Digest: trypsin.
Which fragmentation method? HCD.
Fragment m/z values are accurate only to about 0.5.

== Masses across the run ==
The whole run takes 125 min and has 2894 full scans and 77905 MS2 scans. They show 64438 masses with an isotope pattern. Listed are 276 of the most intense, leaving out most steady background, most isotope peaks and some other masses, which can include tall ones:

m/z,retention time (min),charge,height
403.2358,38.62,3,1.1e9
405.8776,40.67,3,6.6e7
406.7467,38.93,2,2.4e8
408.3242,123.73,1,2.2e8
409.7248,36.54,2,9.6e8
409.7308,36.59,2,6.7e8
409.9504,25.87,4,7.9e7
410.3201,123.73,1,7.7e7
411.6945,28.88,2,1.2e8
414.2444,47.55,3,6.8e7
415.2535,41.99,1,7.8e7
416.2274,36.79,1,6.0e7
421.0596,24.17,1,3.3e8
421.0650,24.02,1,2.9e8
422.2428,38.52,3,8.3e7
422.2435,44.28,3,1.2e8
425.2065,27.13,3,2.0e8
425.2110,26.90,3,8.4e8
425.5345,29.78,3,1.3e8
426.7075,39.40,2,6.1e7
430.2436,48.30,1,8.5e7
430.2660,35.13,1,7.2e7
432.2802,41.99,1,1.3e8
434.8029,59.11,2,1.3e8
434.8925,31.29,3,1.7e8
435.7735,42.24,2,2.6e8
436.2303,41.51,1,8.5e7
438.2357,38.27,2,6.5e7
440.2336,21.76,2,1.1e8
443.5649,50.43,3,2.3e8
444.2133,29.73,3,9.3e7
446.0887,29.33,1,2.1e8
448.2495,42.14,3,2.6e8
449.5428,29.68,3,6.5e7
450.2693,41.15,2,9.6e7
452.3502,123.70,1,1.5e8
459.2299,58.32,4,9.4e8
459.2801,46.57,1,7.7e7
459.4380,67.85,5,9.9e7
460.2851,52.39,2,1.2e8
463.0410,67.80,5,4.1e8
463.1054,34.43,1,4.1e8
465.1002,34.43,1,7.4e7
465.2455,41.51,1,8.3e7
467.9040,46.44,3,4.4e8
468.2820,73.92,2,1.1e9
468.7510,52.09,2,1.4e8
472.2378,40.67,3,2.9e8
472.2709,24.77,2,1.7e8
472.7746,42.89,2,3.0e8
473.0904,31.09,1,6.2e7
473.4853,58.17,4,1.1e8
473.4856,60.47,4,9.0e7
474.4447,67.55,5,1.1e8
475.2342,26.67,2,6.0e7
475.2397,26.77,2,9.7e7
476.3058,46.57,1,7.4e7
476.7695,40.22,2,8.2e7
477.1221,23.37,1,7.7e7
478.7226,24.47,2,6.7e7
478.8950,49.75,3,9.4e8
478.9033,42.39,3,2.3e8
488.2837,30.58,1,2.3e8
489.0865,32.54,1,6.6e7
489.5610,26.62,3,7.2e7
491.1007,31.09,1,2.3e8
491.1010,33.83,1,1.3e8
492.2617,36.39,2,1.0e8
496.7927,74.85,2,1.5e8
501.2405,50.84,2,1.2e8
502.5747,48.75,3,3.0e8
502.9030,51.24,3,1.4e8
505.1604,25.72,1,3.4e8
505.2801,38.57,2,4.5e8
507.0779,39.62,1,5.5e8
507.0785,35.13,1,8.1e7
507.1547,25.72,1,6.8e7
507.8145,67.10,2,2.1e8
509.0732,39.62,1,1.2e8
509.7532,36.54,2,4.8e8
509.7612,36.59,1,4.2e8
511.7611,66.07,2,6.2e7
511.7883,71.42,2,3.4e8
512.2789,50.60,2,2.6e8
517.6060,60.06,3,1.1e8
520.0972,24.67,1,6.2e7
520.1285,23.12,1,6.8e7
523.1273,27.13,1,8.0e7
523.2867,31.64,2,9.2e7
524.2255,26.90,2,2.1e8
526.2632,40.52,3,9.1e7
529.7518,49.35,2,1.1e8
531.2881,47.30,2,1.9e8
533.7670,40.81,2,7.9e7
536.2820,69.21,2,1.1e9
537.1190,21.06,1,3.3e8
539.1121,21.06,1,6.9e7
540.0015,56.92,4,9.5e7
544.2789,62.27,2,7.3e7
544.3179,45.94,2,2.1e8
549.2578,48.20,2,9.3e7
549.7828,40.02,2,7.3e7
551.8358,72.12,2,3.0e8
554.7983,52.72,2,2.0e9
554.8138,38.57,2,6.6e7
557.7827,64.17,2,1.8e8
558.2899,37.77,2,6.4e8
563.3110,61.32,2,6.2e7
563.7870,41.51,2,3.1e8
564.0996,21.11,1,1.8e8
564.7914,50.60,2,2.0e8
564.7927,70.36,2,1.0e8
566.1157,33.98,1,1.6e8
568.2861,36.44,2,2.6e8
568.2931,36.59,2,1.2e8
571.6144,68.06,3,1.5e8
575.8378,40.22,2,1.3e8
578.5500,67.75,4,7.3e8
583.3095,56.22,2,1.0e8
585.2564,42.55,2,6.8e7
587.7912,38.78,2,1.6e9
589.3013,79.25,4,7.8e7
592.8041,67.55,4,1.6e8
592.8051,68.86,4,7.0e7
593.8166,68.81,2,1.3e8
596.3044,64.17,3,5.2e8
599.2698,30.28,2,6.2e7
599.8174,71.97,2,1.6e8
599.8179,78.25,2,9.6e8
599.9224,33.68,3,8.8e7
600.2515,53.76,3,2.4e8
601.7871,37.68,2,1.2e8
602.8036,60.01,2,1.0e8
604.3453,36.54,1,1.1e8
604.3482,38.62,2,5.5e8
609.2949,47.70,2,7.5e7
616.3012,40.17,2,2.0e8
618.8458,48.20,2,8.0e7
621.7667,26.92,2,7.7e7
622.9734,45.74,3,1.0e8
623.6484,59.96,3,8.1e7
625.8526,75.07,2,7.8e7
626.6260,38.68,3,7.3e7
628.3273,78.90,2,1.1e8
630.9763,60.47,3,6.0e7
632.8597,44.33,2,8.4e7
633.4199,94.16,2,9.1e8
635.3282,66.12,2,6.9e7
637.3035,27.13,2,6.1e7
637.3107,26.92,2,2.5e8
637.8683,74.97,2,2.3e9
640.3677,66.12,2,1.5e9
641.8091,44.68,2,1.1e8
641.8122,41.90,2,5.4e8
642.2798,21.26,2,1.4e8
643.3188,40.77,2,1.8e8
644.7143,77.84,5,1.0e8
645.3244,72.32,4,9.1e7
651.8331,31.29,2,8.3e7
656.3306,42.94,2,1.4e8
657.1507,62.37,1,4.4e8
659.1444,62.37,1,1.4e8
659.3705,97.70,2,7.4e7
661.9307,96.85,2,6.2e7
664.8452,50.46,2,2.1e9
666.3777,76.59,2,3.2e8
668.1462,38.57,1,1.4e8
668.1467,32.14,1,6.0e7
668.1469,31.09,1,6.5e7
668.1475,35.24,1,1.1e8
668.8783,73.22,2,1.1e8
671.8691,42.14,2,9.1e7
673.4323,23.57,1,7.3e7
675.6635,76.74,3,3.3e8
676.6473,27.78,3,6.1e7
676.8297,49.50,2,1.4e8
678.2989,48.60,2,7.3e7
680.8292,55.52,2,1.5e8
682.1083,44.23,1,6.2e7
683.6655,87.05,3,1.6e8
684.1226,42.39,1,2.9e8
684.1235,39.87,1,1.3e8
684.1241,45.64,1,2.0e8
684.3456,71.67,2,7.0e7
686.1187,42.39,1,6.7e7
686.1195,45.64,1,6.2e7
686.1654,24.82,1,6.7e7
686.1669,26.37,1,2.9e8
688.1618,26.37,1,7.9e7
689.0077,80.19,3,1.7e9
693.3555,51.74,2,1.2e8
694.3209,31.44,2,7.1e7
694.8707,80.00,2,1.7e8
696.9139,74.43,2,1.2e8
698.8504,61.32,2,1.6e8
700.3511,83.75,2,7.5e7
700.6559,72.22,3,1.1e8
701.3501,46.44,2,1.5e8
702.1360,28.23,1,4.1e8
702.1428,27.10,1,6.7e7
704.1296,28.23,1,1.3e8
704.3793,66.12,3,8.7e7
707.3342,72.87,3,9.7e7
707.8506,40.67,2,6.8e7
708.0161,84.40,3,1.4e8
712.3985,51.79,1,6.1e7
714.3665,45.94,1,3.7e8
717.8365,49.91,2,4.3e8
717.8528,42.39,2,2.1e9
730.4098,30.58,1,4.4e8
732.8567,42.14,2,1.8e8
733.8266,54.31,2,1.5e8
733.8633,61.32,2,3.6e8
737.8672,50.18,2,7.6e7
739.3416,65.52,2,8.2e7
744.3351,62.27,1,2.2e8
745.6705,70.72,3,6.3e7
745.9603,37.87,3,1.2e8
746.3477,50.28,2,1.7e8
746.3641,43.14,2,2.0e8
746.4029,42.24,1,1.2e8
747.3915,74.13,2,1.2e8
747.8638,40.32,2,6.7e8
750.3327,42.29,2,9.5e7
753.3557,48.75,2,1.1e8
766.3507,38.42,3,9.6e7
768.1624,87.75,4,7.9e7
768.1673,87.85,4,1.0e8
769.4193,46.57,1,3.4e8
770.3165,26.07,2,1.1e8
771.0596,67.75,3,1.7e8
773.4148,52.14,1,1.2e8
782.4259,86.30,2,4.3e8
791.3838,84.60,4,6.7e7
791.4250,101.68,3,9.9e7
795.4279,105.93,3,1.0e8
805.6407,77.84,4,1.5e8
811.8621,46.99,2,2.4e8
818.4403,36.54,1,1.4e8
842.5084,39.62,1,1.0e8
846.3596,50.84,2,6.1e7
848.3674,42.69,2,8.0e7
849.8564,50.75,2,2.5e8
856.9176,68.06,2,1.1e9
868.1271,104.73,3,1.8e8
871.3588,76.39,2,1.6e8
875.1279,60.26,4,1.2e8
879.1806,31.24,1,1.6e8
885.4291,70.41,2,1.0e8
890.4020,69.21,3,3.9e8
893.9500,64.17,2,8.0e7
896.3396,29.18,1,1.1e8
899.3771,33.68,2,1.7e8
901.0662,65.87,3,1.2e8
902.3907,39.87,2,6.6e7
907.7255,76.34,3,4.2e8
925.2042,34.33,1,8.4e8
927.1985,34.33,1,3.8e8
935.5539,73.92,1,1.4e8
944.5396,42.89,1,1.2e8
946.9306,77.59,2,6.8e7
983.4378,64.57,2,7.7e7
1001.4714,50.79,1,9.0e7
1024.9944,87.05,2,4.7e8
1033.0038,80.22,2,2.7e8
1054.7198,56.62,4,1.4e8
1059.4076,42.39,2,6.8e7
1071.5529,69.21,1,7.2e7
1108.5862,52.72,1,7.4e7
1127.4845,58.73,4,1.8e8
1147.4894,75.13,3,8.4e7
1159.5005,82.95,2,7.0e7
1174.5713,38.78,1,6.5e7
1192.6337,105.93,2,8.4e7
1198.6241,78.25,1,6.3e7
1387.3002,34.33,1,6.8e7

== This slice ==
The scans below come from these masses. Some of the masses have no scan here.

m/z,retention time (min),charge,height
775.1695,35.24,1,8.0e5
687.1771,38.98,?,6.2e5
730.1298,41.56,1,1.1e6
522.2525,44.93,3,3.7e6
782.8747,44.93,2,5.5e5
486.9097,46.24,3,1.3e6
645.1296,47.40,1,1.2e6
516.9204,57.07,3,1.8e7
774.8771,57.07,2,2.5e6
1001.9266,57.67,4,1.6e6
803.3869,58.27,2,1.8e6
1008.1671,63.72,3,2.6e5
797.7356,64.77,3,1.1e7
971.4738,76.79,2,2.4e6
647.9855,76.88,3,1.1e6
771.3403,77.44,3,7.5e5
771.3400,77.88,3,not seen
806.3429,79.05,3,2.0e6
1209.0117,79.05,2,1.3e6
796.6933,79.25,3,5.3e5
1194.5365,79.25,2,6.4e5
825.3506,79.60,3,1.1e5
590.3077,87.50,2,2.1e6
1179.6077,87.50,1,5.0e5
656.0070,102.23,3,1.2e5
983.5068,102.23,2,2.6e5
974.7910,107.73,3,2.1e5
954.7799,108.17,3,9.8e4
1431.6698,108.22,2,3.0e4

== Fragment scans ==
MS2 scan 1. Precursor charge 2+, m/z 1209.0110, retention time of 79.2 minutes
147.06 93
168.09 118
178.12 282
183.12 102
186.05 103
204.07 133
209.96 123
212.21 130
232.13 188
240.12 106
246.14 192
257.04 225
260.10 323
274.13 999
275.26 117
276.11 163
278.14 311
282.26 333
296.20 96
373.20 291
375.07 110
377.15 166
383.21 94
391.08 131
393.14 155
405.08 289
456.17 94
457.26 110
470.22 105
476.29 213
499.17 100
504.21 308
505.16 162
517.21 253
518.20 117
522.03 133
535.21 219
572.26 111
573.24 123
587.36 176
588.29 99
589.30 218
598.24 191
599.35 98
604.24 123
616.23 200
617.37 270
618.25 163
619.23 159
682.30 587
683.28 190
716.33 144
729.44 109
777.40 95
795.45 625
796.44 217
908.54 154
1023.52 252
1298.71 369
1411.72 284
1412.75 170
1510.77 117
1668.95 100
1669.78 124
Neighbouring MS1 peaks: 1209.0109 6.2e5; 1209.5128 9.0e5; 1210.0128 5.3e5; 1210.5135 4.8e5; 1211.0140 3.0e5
Fragment annotation:
147.06: y1
246.14: a2
260.10: y2-H2O
274.13: b2
278.14: y2
373.20: b3
393.14: y3
504.21: y4-H2O
522.03: y4
682.30: y5
683.28: y5 iso1
777.40: y6-H2O
795.45: y6
796.44: y6 iso1
908.54: y7
1023.52: y8
1298.71: y10
1411.72: y11
1412.75: y11 iso1
1510.77: y12
1668.95: y14
1669.78: y14 iso1
Possible sequences: {"IC(+57.02)VC(+57.02)DTGTVLC(+57.02)DDIIC(+57.02)EDMK": 0.99}

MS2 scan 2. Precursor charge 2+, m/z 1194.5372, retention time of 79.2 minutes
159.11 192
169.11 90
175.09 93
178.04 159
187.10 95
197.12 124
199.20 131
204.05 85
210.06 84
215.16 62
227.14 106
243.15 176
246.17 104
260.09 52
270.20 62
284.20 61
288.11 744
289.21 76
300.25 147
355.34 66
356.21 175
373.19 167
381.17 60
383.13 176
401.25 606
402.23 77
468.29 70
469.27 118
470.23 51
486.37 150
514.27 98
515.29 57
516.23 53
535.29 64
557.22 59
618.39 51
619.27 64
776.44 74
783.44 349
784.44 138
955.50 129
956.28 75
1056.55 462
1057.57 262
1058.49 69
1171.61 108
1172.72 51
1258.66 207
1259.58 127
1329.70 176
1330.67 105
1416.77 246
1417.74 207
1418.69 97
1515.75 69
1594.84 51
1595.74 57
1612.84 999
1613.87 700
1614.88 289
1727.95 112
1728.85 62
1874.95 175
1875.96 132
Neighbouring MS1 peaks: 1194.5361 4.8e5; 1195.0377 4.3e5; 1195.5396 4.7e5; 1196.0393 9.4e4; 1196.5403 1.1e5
Fragment annotation:
159.11: b2
175.09: y1
246.17: y2
260.09: a3
270.20: b3-H2O
288.11: b3
373.19: a4
383.13: b4-H2O
401.25: b4
402.23: b4 iso1
486.37: a5
514.27: b5
535.29: y4
618.39: y5-H2O
619.27: y5-NH3
776.44: b7
783.44: y6
784.44: y6 iso1
955.50: y8
1056.55: y9
1057.57: y9 iso1
1171.61: y10
1172.72: y10 iso1
1258.66: y11
1259.58: y11 iso1
1329.70: y12
1330.67: y12 iso1
1416.77: y13
1417.74: y13 iso1
1515.75: y14
1594.84: y15-H2O
1595.74: y15-NH3
1612.84: y15
1613.87: y15 iso1
1727.95: y16
1728.85: y16 iso1
1874.95: y17
1875.96: y17 iso1
Possible sequences: {"TGELIFDPVSASDTGDFTC(+57.02)EAR": 0.99}

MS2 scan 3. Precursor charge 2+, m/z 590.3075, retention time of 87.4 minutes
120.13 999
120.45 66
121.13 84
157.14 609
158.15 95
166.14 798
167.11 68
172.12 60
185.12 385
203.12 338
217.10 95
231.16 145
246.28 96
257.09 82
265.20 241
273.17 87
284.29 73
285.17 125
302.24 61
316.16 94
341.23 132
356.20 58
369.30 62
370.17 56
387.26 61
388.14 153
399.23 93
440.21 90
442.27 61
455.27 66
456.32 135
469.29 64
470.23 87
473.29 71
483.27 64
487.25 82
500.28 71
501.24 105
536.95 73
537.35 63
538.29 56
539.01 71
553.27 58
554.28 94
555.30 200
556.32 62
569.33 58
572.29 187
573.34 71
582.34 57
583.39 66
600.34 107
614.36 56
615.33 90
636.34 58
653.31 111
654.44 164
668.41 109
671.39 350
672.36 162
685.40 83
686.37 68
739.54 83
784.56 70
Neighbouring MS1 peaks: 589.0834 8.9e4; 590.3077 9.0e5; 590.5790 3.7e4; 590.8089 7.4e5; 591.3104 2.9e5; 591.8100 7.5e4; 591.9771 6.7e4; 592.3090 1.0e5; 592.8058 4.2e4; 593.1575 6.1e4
Fragment annotation:
120.13: Imm-F
157.14: a2
166.14: y1
185.12: b2
265.20: y2
284.29: b3
399.23: b4
500.28: b5
614.36: b6
653.31: b7-H2O
654.44: b7-NH3
671.39: b7
672.36: b7 iso1
784.56: b8
Possible sequences: {"AIVDTNGIMVF": 0.99}

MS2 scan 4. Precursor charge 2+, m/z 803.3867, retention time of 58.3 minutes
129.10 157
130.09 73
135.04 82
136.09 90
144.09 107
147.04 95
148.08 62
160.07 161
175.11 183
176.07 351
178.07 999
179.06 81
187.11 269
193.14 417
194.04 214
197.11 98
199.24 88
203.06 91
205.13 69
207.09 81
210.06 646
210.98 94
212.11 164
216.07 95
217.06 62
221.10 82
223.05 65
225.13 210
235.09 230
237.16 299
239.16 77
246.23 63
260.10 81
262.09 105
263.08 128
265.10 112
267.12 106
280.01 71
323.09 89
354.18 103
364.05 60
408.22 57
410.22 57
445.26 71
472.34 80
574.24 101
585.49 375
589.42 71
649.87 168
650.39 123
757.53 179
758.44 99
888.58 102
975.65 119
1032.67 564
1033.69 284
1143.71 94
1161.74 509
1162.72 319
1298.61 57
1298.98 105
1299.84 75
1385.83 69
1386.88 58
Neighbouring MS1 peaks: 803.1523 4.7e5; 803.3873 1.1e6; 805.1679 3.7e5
Fragment annotation:
136.09: Imm-Y
175.11: y1
193.14: a1
221.10: b1
445.26: b3
472.34: y4
574.24: b4
585.49: y5
649.87: y12^2
757.53: y7
758.44: y7 iso1
888.58: y8
975.65: y9
1032.67: y10
1033.69: y10 iso1
1143.71: y11-H2O
1161.74: y11
1162.72: y11 iso1
1298.61: y12
1385.83: y13
1386.88: y13 iso1
Possible sequences: {"(+57.02)-YSHEGSMGDIALLR": 0.85}

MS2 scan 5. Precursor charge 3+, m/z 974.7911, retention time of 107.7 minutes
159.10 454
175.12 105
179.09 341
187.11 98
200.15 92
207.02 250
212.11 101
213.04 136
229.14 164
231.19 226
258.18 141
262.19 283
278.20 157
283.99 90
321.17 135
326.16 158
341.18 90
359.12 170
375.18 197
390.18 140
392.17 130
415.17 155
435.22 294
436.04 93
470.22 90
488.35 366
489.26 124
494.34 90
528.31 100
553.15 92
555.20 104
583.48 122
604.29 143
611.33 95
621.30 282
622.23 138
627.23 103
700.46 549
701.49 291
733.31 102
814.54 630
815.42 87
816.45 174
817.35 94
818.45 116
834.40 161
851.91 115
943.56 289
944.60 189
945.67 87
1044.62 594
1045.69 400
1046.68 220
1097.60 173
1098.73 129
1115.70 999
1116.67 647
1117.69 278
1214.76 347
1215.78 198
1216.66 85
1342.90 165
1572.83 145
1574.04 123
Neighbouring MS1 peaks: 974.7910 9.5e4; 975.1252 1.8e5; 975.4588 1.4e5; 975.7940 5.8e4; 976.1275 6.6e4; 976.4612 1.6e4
Fragment annotation:
159.10: Imm-W
175.12: y1
179.09: a1
207.02: b1
262.19: y2
321.17: b2
375.18: y3
435.22: b3
436.04: b3 iso1
488.35: y4
489.26: y4 iso1
604.29: b4-NH3
621.30: b4
622.23: b4 iso1
700.46: y6
701.49: y6 iso1
733.31: b5-NH3
814.54: y7
815.42: y7 iso1
834.40: b6-NH3
943.56: y8
944.60: y8 iso1
1044.62: y9
1045.69: y9 iso1
1097.60: y10-H2O
1098.73: y10-H2O iso1
1115.70: y10
1116.67: y10 iso1
1214.76: y11
1215.78: y11 iso1
1572.83: y14
Possible sequences: {"(+43.01)-YNNWETIEAWTEQVATENPDLISR": 0.80}

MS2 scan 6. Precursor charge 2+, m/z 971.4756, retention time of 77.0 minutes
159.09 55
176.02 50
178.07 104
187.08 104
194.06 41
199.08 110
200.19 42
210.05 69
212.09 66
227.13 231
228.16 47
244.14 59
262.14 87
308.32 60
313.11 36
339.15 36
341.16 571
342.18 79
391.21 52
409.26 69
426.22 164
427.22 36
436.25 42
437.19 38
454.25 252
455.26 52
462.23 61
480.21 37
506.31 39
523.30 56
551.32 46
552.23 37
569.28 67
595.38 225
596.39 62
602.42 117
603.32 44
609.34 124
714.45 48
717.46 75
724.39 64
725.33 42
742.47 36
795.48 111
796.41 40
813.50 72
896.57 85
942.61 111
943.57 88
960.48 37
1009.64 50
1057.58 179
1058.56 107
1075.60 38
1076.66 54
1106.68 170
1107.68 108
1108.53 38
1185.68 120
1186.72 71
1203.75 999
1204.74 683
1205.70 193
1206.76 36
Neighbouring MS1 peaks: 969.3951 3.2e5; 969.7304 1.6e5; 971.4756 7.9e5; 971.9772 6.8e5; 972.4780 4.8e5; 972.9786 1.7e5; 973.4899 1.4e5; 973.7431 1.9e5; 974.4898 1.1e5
Fragment annotation:
159.09: a2
187.08: b2
262.14: y2
391.21: y3
462.23: y4
602.42: y11^2
609.34: y5 or b6-NH3
724.39: y6
795.48: y7
796.41: y7 iso1
896.57: y8
1009.64: y9
1106.68: y10
1107.68: y10 iso1
1185.68: y11-H2O
1203.75: y11
1204.74: y11 iso1
Possible sequences: {"DAVPENLPPLTADFAEDK": 0.99}

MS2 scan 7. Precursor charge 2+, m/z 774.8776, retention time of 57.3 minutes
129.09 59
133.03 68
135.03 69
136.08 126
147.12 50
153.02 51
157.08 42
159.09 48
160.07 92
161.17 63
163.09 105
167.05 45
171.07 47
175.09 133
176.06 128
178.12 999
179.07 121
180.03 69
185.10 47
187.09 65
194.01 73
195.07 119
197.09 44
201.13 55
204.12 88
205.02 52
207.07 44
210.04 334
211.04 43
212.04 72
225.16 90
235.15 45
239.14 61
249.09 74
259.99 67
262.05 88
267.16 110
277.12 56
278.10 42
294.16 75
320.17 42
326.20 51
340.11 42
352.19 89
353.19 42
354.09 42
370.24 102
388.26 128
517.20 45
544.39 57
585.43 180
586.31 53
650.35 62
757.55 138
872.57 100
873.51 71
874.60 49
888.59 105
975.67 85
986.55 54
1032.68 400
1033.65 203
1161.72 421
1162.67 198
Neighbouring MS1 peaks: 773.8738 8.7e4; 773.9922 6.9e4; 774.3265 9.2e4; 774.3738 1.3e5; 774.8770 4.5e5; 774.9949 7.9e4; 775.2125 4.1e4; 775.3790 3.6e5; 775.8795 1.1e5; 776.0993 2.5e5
Compared with scan 4, the neutral mass is about 57.02 Da lighter. Shared peaks include scan 4's y1, y5, y7, y8, y9, y10 and y11. Moved by the same mass: that scan's b3 to 388.26, b4 to 517.20.
Fragment annotation:
175.09: y1
370.24: b3-H2O
388.26: b3
517.20: b4
585.43: y5
586.31: y5 iso1
757.55: y7
888.59: y8
975.67: y9
1032.68: y10
1033.65: y10 iso1
1161.72: y11
1162.67: y11 iso1
Possible sequences: {"YSHEGSMGDIALLR": 0.99}

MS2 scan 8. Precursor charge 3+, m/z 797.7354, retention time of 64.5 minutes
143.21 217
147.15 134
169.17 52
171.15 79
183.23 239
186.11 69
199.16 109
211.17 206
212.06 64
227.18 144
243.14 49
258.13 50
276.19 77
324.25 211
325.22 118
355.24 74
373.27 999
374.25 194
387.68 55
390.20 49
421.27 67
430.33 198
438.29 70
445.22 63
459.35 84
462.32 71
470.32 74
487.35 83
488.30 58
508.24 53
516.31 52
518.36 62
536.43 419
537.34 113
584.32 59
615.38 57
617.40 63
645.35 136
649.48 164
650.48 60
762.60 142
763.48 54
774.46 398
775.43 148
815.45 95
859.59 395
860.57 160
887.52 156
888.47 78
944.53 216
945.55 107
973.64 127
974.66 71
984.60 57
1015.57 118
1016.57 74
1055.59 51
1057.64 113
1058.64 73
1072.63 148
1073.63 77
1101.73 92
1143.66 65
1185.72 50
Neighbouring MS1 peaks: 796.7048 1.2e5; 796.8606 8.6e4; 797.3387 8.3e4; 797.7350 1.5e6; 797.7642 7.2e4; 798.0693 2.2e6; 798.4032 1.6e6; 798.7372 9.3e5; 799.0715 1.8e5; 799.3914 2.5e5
Fragment annotation:
147.15: y1
243.14: b2
276.19: y2-H2O
373.27: b3-NH3
374.25: b3-NH3 iso1
390.20: b3
487.35: b8^2
615.38: b10^2
973.64: b8
974.66: b8 iso1
984.60: b16^2
1101.73: b9
Possible sequences: {"NKFLDQNLQKYQAEC(+57.02)SQFK isolated at M+2": 0.25, "NKFLDQNLQKYQAEC(+57.02)SQ(+0.98)FK isolated at M+1": 0.05}

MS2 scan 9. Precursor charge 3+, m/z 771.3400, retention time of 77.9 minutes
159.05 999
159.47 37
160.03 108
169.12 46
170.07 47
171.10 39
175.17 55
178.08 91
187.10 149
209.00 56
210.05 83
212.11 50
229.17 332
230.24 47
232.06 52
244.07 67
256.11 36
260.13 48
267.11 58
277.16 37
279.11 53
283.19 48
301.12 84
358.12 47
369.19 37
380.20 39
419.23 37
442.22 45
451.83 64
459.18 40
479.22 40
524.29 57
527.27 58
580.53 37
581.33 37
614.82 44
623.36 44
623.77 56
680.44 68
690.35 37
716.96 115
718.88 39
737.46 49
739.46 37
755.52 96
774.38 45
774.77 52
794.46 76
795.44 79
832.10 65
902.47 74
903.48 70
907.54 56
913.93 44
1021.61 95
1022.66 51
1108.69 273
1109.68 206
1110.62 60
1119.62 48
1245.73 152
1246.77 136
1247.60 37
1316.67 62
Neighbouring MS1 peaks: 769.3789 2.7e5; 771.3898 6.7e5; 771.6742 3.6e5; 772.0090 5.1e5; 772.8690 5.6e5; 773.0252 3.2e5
Fragment annotation:
159.05: Imm-W
175.17: y1
283.19: b3-H2O
301.12: b3
524.29: y3
623.36: y4
680.44: y5
739.46: y12^2
794.46: y6
832.10: y14^2
907.54: y7
Possible sequences: {"GGWWYNAC(+57.02)AHSN(+0.98)LNGVWYR": 0.55, "GGWWYNAC(+57.02)AHSNLN(+0.98)GVWYR": 0.25, "GGWWYN(+0.98)AC(+57.02)AHSNLNGVWYR": 0.15}

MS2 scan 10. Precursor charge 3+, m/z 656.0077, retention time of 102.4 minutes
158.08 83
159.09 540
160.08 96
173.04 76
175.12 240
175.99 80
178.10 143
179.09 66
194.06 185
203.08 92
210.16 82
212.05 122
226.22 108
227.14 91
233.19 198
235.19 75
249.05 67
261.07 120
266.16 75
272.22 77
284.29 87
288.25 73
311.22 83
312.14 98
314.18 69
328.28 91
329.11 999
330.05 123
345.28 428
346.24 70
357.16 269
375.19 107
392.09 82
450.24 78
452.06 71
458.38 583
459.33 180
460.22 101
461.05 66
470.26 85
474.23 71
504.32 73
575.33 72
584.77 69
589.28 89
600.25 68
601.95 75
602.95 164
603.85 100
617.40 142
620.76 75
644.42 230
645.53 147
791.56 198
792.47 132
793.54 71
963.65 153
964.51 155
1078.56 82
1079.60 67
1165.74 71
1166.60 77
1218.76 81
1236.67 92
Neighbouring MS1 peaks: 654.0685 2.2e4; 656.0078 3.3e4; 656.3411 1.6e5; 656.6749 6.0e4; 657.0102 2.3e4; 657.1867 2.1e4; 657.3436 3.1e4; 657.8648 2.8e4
Fragment annotation:
158.08: y1-NH3
159.09: Imm-W
175.12: y1
233.19: a2
261.07: b2
288.25: y2
328.28: y3-NH3
345.28: y3
458.38: y4
459.33: y4 iso1
504.32: b4
617.40: b5
644.42: y5
791.56: y6
963.65: y8
1078.56: y9
1079.60: y9 iso1
1165.74: y10
1236.67: y11
Possible sequences: {"FIENLLASDGDFWIGLR": 0.99}

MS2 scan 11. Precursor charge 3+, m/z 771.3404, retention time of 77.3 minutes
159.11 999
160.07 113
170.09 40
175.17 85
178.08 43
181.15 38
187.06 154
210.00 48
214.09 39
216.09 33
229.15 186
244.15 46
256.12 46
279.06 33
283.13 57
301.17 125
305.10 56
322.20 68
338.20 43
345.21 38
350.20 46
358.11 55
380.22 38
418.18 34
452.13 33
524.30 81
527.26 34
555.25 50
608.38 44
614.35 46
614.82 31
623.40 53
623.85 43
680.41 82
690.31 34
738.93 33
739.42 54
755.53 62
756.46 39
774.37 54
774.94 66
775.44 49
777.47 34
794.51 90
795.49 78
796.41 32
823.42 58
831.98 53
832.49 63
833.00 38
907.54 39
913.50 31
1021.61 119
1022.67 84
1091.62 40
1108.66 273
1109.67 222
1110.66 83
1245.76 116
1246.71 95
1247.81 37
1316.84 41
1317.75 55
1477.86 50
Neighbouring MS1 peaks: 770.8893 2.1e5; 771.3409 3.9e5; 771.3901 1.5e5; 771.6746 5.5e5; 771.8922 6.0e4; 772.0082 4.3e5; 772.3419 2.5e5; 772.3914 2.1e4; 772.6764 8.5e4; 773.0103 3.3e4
Fragment annotation:
159.11: Imm-W
175.17: y1
283.13: b3-H2O
301.17: b3
338.20: y2
524.30: y3
623.40: y4
623.85: y10^2
680.41: y5
739.42: y12^2
774.94: y13^2
777.47: y6-NH3
794.51: y6
831.98: y14^2
907.54: y7
913.50: y15^2
1317.75: y11
1477.86: y12
Possible sequences: {"GGWWYNAC(+57.02)AHSN(+0.98)LNGVWYR": 0.60, "GGWWYNAC(+57.02)AHSNLN(+0.98)GVWYR": 0.30}

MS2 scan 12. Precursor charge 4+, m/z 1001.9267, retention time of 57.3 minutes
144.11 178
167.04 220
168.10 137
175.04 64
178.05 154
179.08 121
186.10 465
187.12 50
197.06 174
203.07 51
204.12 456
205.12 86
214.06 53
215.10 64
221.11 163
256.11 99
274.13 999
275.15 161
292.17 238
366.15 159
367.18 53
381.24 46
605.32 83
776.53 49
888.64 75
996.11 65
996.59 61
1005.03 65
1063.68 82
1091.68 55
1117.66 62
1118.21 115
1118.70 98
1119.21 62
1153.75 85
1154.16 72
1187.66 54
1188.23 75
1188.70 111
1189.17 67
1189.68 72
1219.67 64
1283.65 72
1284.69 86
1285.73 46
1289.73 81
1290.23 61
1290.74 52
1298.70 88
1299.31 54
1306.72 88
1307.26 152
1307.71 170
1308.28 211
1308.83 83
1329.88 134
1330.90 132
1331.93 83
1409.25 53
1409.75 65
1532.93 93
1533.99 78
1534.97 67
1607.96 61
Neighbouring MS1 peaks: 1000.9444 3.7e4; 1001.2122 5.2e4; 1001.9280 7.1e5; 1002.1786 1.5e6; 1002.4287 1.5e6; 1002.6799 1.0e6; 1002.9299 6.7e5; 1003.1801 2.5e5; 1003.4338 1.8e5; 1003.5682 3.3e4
Fragment annotation: none
Possible sequences: none found

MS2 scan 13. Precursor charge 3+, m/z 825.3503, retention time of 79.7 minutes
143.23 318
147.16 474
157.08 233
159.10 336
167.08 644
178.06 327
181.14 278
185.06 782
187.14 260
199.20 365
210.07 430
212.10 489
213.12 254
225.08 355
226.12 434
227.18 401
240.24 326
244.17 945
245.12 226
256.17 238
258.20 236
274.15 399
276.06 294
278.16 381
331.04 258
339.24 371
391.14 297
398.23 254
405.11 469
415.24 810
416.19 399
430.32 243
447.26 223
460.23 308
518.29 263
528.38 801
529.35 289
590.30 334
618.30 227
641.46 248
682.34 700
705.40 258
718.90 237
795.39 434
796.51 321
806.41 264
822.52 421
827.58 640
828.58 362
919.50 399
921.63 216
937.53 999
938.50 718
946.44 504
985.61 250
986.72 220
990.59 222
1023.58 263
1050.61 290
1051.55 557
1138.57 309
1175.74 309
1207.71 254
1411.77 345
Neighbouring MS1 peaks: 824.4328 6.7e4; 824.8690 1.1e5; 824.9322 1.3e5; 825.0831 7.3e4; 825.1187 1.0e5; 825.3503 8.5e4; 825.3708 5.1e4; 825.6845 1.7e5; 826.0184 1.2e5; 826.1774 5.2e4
Relative to scan 1, this peptide measures about 57.02 Da heavier. Shared peaks include scan 1's y1, y2, y5, y6, y8 and y11. Shifted by that mass: scan 1's b2 to 331.04, b3 to 430.32.
Fragment annotation:
143.23: a1
147.16: y1
278.16: y2
331.04: b2
398.23: y6^2
430.32: b3
590.30: b4
682.34: y5
705.40: b5
795.39: y6
806.41: b6 or y13^2
946.44: b8-H2O
1023.58: y8
1138.57: y9
1411.77: y11
Possible sequences: {"(+57.02)-IC(+57.02)VC(+57.02)DTGTVLC(+57.02)DDIIC(+57.02)EDMK": 0.70}

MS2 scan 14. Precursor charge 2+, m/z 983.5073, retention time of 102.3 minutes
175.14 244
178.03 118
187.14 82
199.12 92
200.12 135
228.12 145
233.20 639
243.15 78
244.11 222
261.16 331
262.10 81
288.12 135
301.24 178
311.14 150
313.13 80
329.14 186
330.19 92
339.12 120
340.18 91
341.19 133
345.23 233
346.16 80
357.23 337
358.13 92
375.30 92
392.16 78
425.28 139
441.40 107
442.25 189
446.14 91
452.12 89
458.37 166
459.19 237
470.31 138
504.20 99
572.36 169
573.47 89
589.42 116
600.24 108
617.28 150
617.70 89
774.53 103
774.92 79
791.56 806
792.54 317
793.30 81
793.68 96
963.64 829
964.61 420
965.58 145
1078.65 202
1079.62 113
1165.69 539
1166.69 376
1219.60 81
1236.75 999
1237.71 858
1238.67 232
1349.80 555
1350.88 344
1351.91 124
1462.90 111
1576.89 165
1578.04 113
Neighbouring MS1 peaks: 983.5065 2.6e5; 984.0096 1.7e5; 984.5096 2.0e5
Same neutral mass as scan 10, in a different charge state and at about the same time. Recurring here: scan 10's y1, y3, y4, y6, y8, y9, y10 and y11.
Fragment annotation:
175.14: y1
233.20: a2
243.15: b2-H2O
261.16: b2
345.23: y3
441.40: y4-NH3
458.37: y4
504.20: b4
589.42: a5
617.28: b5
774.53: y6-NH3
791.56: y6
792.54: y6 iso1
963.64: y8
964.61: y8 iso1
1078.65: y9
1079.62: y9 iso1
1165.69: y10
1166.69: y10 iso1
1236.75: y11
1237.71: y11 iso1
1349.80: y12
1350.88: y12 iso1
1462.90: y13
1576.89: y14
1578.04: y14 iso1
Possible sequences: {"FIENLLASDGDFWIGLR": 0.99}

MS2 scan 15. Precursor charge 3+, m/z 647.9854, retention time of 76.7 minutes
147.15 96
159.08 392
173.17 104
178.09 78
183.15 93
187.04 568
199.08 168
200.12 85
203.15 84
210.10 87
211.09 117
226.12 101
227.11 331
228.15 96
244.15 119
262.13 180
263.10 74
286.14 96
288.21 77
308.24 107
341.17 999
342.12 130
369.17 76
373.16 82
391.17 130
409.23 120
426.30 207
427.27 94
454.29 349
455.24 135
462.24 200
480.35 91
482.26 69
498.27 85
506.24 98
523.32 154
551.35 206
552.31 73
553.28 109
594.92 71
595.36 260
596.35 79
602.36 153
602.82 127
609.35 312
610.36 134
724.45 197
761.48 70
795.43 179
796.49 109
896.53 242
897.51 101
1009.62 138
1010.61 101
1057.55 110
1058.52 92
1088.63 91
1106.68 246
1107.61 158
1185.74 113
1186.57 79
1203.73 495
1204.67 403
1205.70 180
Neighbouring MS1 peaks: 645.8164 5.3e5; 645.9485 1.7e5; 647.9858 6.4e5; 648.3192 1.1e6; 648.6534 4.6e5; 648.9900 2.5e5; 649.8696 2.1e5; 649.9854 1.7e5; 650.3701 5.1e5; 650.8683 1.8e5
Same neutral mass as scan 6, at another charge and at about the same time. Recurring here: that scan's y4, y6, y7, y8, y9, y10, y11 and y11^2.
Fragment annotation:
147.15: y1
159.08: a2
187.04: b2
262.13: y2
286.14: b3
391.17: y3
462.24: y4
602.36: y11^2
609.35: y5
610.36: y5 iso1
724.45: y6
795.43: y7
796.49: y7 iso1
896.53: y8
897.51: y8 iso1
1009.62: y9
1010.61: y9 iso1
1088.63: y10-H2O
1106.68: y10
1107.61: y10 iso1
1203.73: y11
1204.67: y11 iso1
Possible sequences: {"DAVPENLPPLTADFAEDK": 0.99}

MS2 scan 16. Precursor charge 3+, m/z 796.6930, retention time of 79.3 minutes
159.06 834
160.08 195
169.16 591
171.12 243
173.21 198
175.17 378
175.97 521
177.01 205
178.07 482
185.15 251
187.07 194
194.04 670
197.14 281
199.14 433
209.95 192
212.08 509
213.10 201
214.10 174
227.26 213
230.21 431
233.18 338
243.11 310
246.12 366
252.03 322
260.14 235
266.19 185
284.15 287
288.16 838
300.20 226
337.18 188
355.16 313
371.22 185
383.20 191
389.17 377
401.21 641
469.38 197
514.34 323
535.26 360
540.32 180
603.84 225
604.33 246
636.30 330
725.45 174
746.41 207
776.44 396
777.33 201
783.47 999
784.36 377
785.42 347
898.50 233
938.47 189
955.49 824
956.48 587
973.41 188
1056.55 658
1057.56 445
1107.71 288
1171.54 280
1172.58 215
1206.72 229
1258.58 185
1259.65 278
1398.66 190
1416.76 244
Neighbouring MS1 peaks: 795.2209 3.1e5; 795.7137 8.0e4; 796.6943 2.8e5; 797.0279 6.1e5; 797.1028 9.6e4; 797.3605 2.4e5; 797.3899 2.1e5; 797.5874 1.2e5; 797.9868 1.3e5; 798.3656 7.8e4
The same neutral mass as scan 2, in a different charge state and at about the same time. The peaks in common include scan 2's y2, y4, y6, y8, y9, y10, y11 and y13.
Fragment annotation:
159.06: b2
175.17: y1
246.12: y2
260.14: a3
288.16: b3
383.20: b4-H2O
401.21: b4
514.34: b5
535.26: y4
636.30: y5
776.44: b7
777.33: b7 iso1
783.47: y6
784.36: y6 iso1
898.50: y7
955.49: y8
956.48: y8 iso1
1056.55: y9
1057.56: y9 iso1
1107.71: b21^2
1171.54: y10
1172.58: y10 iso1
1258.58: y11
1416.76: y13
Possible sequences: {"TGELIFDPVSASDTGDFTC(+57.02)EAR": 0.99}

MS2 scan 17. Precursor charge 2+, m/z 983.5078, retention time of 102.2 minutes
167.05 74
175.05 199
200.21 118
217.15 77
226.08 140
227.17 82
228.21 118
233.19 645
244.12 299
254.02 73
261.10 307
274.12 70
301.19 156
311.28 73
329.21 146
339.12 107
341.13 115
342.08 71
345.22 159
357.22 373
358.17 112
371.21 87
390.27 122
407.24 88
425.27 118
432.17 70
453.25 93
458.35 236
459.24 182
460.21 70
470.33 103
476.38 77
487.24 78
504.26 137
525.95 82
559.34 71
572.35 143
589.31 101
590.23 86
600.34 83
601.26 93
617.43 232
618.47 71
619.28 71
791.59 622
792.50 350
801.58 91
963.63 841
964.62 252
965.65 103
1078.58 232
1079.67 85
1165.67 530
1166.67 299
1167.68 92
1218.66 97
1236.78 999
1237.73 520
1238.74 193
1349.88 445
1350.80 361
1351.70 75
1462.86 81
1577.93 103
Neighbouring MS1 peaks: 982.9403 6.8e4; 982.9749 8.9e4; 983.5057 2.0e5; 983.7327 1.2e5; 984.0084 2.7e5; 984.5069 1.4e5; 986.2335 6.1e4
The same neutral mass as scan 10, in a different charge state and at about the same time. The peaks in common include scan 10's b5, y3, y4, y6, y8, y9, y10 and y11.
Fragment annotation:
233.19: a2
261.10: b2
345.22: y3
390.27: b3
458.35: y4
476.38: a4
487.24: b4-NH3
504.26: b4
600.34: b5-NH3
617.43: b5
618.47: b5 iso1
791.59: y6
792.50: y6 iso1
801.58: b7
963.63: y8
964.62: y8 iso1
1078.58: y9
1079.67: y9 iso1
1165.67: y10
1166.67: y10 iso1
1218.66: y11-H2O
1236.78: y11
1237.73: y11 iso1
1349.88: y12
1350.80: y12 iso1
1462.86: y13
Possible sequences: {"FIENLLASDGDFWIGLR": 0.99}

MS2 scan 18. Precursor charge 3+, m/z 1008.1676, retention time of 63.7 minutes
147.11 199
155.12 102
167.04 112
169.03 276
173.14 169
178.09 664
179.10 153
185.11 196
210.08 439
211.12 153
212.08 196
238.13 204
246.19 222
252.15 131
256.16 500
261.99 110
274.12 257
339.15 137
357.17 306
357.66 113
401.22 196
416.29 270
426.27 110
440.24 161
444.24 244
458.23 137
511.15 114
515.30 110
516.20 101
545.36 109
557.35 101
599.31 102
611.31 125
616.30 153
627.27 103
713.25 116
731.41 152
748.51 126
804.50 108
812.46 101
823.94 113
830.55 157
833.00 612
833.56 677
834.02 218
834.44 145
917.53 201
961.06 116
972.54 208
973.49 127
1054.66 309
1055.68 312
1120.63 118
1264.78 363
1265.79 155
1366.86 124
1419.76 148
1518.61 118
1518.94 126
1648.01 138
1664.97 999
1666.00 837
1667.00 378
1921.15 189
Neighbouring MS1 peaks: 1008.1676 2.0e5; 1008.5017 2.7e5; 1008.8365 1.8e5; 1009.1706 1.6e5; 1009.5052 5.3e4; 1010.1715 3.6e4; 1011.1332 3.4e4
Fragment annotation:
147.11: y1
155.12: b2-H2O
173.14: b2
246.19: y2
256.16: b3-H2O
274.12: b3
416.29: y4
545.36: y5
731.41: b8
823.94: y15-H2O^2
833.00: y15^2
917.53: y8
1054.66: y9
1264.78: y11
1265.79: y11 iso1
1664.97: y15
1666.00: y15 iso1
Possible sequences: {"ATTPASTTASDVAAIPSDTPLHEENEGIVK": 0.90}

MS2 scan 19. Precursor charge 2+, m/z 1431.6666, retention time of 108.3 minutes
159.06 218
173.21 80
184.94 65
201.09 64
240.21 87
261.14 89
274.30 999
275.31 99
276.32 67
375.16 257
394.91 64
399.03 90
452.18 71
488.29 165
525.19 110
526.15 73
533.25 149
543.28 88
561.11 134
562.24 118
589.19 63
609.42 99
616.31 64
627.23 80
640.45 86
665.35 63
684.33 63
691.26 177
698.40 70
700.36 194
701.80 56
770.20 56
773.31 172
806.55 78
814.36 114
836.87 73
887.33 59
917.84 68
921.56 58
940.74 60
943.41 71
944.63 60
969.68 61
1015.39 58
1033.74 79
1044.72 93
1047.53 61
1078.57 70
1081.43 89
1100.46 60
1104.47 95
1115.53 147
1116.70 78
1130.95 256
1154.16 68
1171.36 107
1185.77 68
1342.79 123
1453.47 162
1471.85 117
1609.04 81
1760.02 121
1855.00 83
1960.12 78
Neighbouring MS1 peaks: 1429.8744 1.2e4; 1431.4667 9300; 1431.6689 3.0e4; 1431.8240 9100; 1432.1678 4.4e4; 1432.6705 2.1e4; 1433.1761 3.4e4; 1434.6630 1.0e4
Fragment annotation:
159.06: Imm-W
261.14: b2
375.16: b3 or y3
488.29: y4
533.25: a4
543.28: b4-H2O
561.11: b4
700.36: y6
773.31: b6-H2O
814.36: y7
887.33: b7-NH3
943.41: y8
1015.39: b8-H2O
1044.72: y9
1104.47: b9
1115.53: y10
1116.70: y10 iso1
1342.79: y12
1471.85: y13
Possible sequences: {"YN(-17.03)NWETIEAWTEQVATENPDLISR": 0.50, "YNN(-17.03)WETIEAWTEQVATENPDLISR": 0.25}

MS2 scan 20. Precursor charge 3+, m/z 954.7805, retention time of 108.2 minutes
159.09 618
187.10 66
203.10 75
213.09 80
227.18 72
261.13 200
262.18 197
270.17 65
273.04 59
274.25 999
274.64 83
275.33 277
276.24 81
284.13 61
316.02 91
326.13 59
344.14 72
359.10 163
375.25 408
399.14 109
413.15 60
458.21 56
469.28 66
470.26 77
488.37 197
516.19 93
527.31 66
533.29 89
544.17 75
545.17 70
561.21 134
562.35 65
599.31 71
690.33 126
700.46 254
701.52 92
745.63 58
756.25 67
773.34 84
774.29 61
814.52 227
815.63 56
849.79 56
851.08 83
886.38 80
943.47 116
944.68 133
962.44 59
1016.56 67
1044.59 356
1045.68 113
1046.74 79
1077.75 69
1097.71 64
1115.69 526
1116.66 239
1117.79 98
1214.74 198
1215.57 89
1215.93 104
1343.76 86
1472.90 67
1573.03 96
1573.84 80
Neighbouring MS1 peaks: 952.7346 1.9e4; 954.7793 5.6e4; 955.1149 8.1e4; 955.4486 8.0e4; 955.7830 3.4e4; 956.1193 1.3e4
Fragment annotation:
159.09: Imm-W
261.13: b2
262.18: y2
375.25: y3
488.37: y4
533.29: a4
544.17: b4-NH3
561.21: b4
562.35: b4 iso1
690.33: b5
700.46: y6
701.52: y6 iso1
773.34: b6-H2O
814.52: y7
815.63: y7 iso1
886.38: b7-H2O
943.47: y8
1044.59: y9
1045.68: y9 iso1
1097.71: y10-H2O
1115.69: y10
1116.66: y10 iso1
1214.74: y11
1215.57: y11 iso1
Possible sequences: {"YN(-17.03)NWETIEAWTEQVATENPDLISR": 0.45, "YNN(-17.03)WETIEAWTEQVATENPDLISR": 0.25}

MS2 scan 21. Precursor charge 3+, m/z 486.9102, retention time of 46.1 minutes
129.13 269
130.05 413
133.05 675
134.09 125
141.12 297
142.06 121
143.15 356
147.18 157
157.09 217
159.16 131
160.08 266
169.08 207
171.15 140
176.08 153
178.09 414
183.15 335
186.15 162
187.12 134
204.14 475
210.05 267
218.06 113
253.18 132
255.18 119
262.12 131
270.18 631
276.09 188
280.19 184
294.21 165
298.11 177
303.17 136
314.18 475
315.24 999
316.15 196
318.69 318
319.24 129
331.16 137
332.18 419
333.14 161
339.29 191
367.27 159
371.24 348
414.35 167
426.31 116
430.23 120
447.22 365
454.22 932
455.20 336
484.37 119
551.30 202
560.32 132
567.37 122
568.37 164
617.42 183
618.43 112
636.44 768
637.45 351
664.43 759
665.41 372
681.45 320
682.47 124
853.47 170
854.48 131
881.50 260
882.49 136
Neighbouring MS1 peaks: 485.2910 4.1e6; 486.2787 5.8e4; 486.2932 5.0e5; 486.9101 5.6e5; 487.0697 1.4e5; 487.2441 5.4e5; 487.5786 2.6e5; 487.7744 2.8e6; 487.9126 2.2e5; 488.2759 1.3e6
Fragment annotation:
159.16: Imm-W
186.15: y1-H2O
204.14: y1
298.11: b2-H2O
314.18: y2-H2O
332.18: y2
430.23: y3-NH3
447.22: y3
454.22: b3-H2O
455.20: b3-H2O iso1
551.30: b4-H2O
560.32: y4
617.42: y5
Possible sequences: {"EWRPIC(+57.02)GIDQK(+57.02)": 0.75}

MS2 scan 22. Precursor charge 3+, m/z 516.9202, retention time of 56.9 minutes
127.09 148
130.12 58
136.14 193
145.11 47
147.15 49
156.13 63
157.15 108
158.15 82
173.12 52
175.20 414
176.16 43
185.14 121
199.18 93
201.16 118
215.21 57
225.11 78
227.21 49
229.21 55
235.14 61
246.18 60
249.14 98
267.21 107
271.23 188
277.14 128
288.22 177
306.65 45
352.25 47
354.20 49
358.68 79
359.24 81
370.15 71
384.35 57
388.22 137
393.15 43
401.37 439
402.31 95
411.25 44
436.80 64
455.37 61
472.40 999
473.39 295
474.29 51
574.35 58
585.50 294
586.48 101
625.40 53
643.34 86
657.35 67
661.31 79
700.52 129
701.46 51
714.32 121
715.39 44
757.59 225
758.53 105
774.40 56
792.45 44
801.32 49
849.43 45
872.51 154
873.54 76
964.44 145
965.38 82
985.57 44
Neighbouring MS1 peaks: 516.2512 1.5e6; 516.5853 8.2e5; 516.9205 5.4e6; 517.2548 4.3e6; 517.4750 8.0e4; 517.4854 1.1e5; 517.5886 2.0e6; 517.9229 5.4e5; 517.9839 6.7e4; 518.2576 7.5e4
The same neutral mass as scan 7, in a different charge state and at about the same time. The peaks in common include that scan's b3, y1, y5 and y7.
Fragment annotation:
136.14: Imm-Y
157.15: y1-H2O
175.20: y1
201.16: y3^2
271.23: y2-NH3
288.22: y2
384.35: y3-NH3
388.22: b3
401.37: y3
402.31: y3 iso1
455.37: y4-NH3
472.40: y4
473.39: y4 iso1
574.35: b5
585.50: y5
586.48: y5 iso1
643.34: b6-H2O
661.31: b6
700.52: y6
701.46: y6 iso1
757.59: y7
758.53: y7 iso1
774.40: b7-H2O
792.45: b7
849.43: b8
964.44: b9
965.38: b9 iso1
Possible sequences: {"YSHEGSMGDIALLR": 0.99}

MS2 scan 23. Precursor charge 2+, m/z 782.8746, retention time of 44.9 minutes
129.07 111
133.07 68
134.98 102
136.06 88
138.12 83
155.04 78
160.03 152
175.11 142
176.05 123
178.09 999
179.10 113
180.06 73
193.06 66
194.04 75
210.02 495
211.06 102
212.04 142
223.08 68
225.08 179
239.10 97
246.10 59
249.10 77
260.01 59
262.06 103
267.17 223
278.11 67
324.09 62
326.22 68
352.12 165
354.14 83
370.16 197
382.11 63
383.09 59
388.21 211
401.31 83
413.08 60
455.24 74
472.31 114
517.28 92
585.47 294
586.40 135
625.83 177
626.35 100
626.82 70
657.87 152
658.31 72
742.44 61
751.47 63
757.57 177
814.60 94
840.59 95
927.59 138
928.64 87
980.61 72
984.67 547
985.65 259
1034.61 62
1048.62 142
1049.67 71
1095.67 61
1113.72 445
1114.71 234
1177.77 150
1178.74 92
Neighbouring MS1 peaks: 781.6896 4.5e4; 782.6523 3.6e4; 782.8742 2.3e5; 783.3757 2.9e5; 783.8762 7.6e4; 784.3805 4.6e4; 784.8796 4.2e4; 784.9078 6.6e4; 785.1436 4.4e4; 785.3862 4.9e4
Against scan 7, this peptide measures about 15.99 Da heavier. Shared peaks include that scan's b3, b4, y1, y5 and y7. Shifted by that mass: that scan's y10 to 1048.62, y11 to 1177.77.
Fragment annotation:
175.11: y1
223.08: a2
370.16: b3-H2O
388.21: b3
401.31: y3
455.24: y4-NH3
472.31: y4
517.28: b4
585.47: y5
586.40: y5 iso1
657.87: y12^2
757.57: y7
980.61: b9
1048.62: y10
1049.67: y10 iso1
1177.77: y11
1178.74: y11 iso1
Possible sequences: {"YSHEGSM(+15.99)GDIALLR": 0.99}

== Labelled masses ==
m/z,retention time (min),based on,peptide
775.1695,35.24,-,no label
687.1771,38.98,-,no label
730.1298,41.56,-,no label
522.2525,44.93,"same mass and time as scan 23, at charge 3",YSHEGSM(+15.99)GDIALLR
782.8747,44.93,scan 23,YSHEGSM(+15.99)GDIALLR
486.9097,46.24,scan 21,EWRPIC(+57.02)GIDQK(+57.02) (uncertain)
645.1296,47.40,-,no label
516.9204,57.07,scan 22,YSHEGSMGDIALLR
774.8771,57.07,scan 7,YSHEGSMGDIALLR
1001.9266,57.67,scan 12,no label
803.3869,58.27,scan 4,(+57.02)-YSHEGSMGDIALLR
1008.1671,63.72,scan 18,ATTPASTTASDVAAIPSDTPLHEENEGIVK
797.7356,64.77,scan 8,NKFLDQNLQKYQAEC(+57.02)SQFK isolated at M+2 (only a guess)
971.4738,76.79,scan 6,DAVPENLPPLTADFAEDK
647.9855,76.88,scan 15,DAVPENLPPLTADFAEDK
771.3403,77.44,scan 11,GGWWYNAC(+57.02)AHSN(+0.98)LNGVWYR (site uncertain)
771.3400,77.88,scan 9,GGWWYNAC(+57.02)AHSN(+0.98)LNGVWYR (site uncertain)
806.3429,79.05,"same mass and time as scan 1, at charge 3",IC(+57.02)VC(+57.02)DTGTVLC(+57.02)DDIIC(+57.02)EDMK
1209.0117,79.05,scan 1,IC(+57.02)VC(+57.02)DTGTVLC(+57.02)DDIIC(+57.02)EDMK
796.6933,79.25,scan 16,TGELIFDPVSASDTGDFTC(+57.02)EAR
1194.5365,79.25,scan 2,TGELIFDPVSASDTGDFTC(+57.02)EAR
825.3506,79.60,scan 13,(+57.02)-IC(+57.02)VC(+57.02)DTGTVLC(+57.02)DDIIC(+57.02)EDMK (uncertain)
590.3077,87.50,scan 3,AIVDTNGIMVF
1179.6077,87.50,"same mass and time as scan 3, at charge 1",AIVDTNGIMVF
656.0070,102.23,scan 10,FIENLLASDGDFWIGLR
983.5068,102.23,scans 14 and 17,FIENLLASDGDFWIGLR
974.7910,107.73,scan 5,(+43.01)-YNNWETIEAWTEQVATENPDLISR (uncertain)
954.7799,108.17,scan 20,YN(-17.03)NWETIEAWTEQVATENPDLISR (only a guess)
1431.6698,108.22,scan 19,YN(-17.03)NWETIEAWTEQVATENPDLISR (uncertain)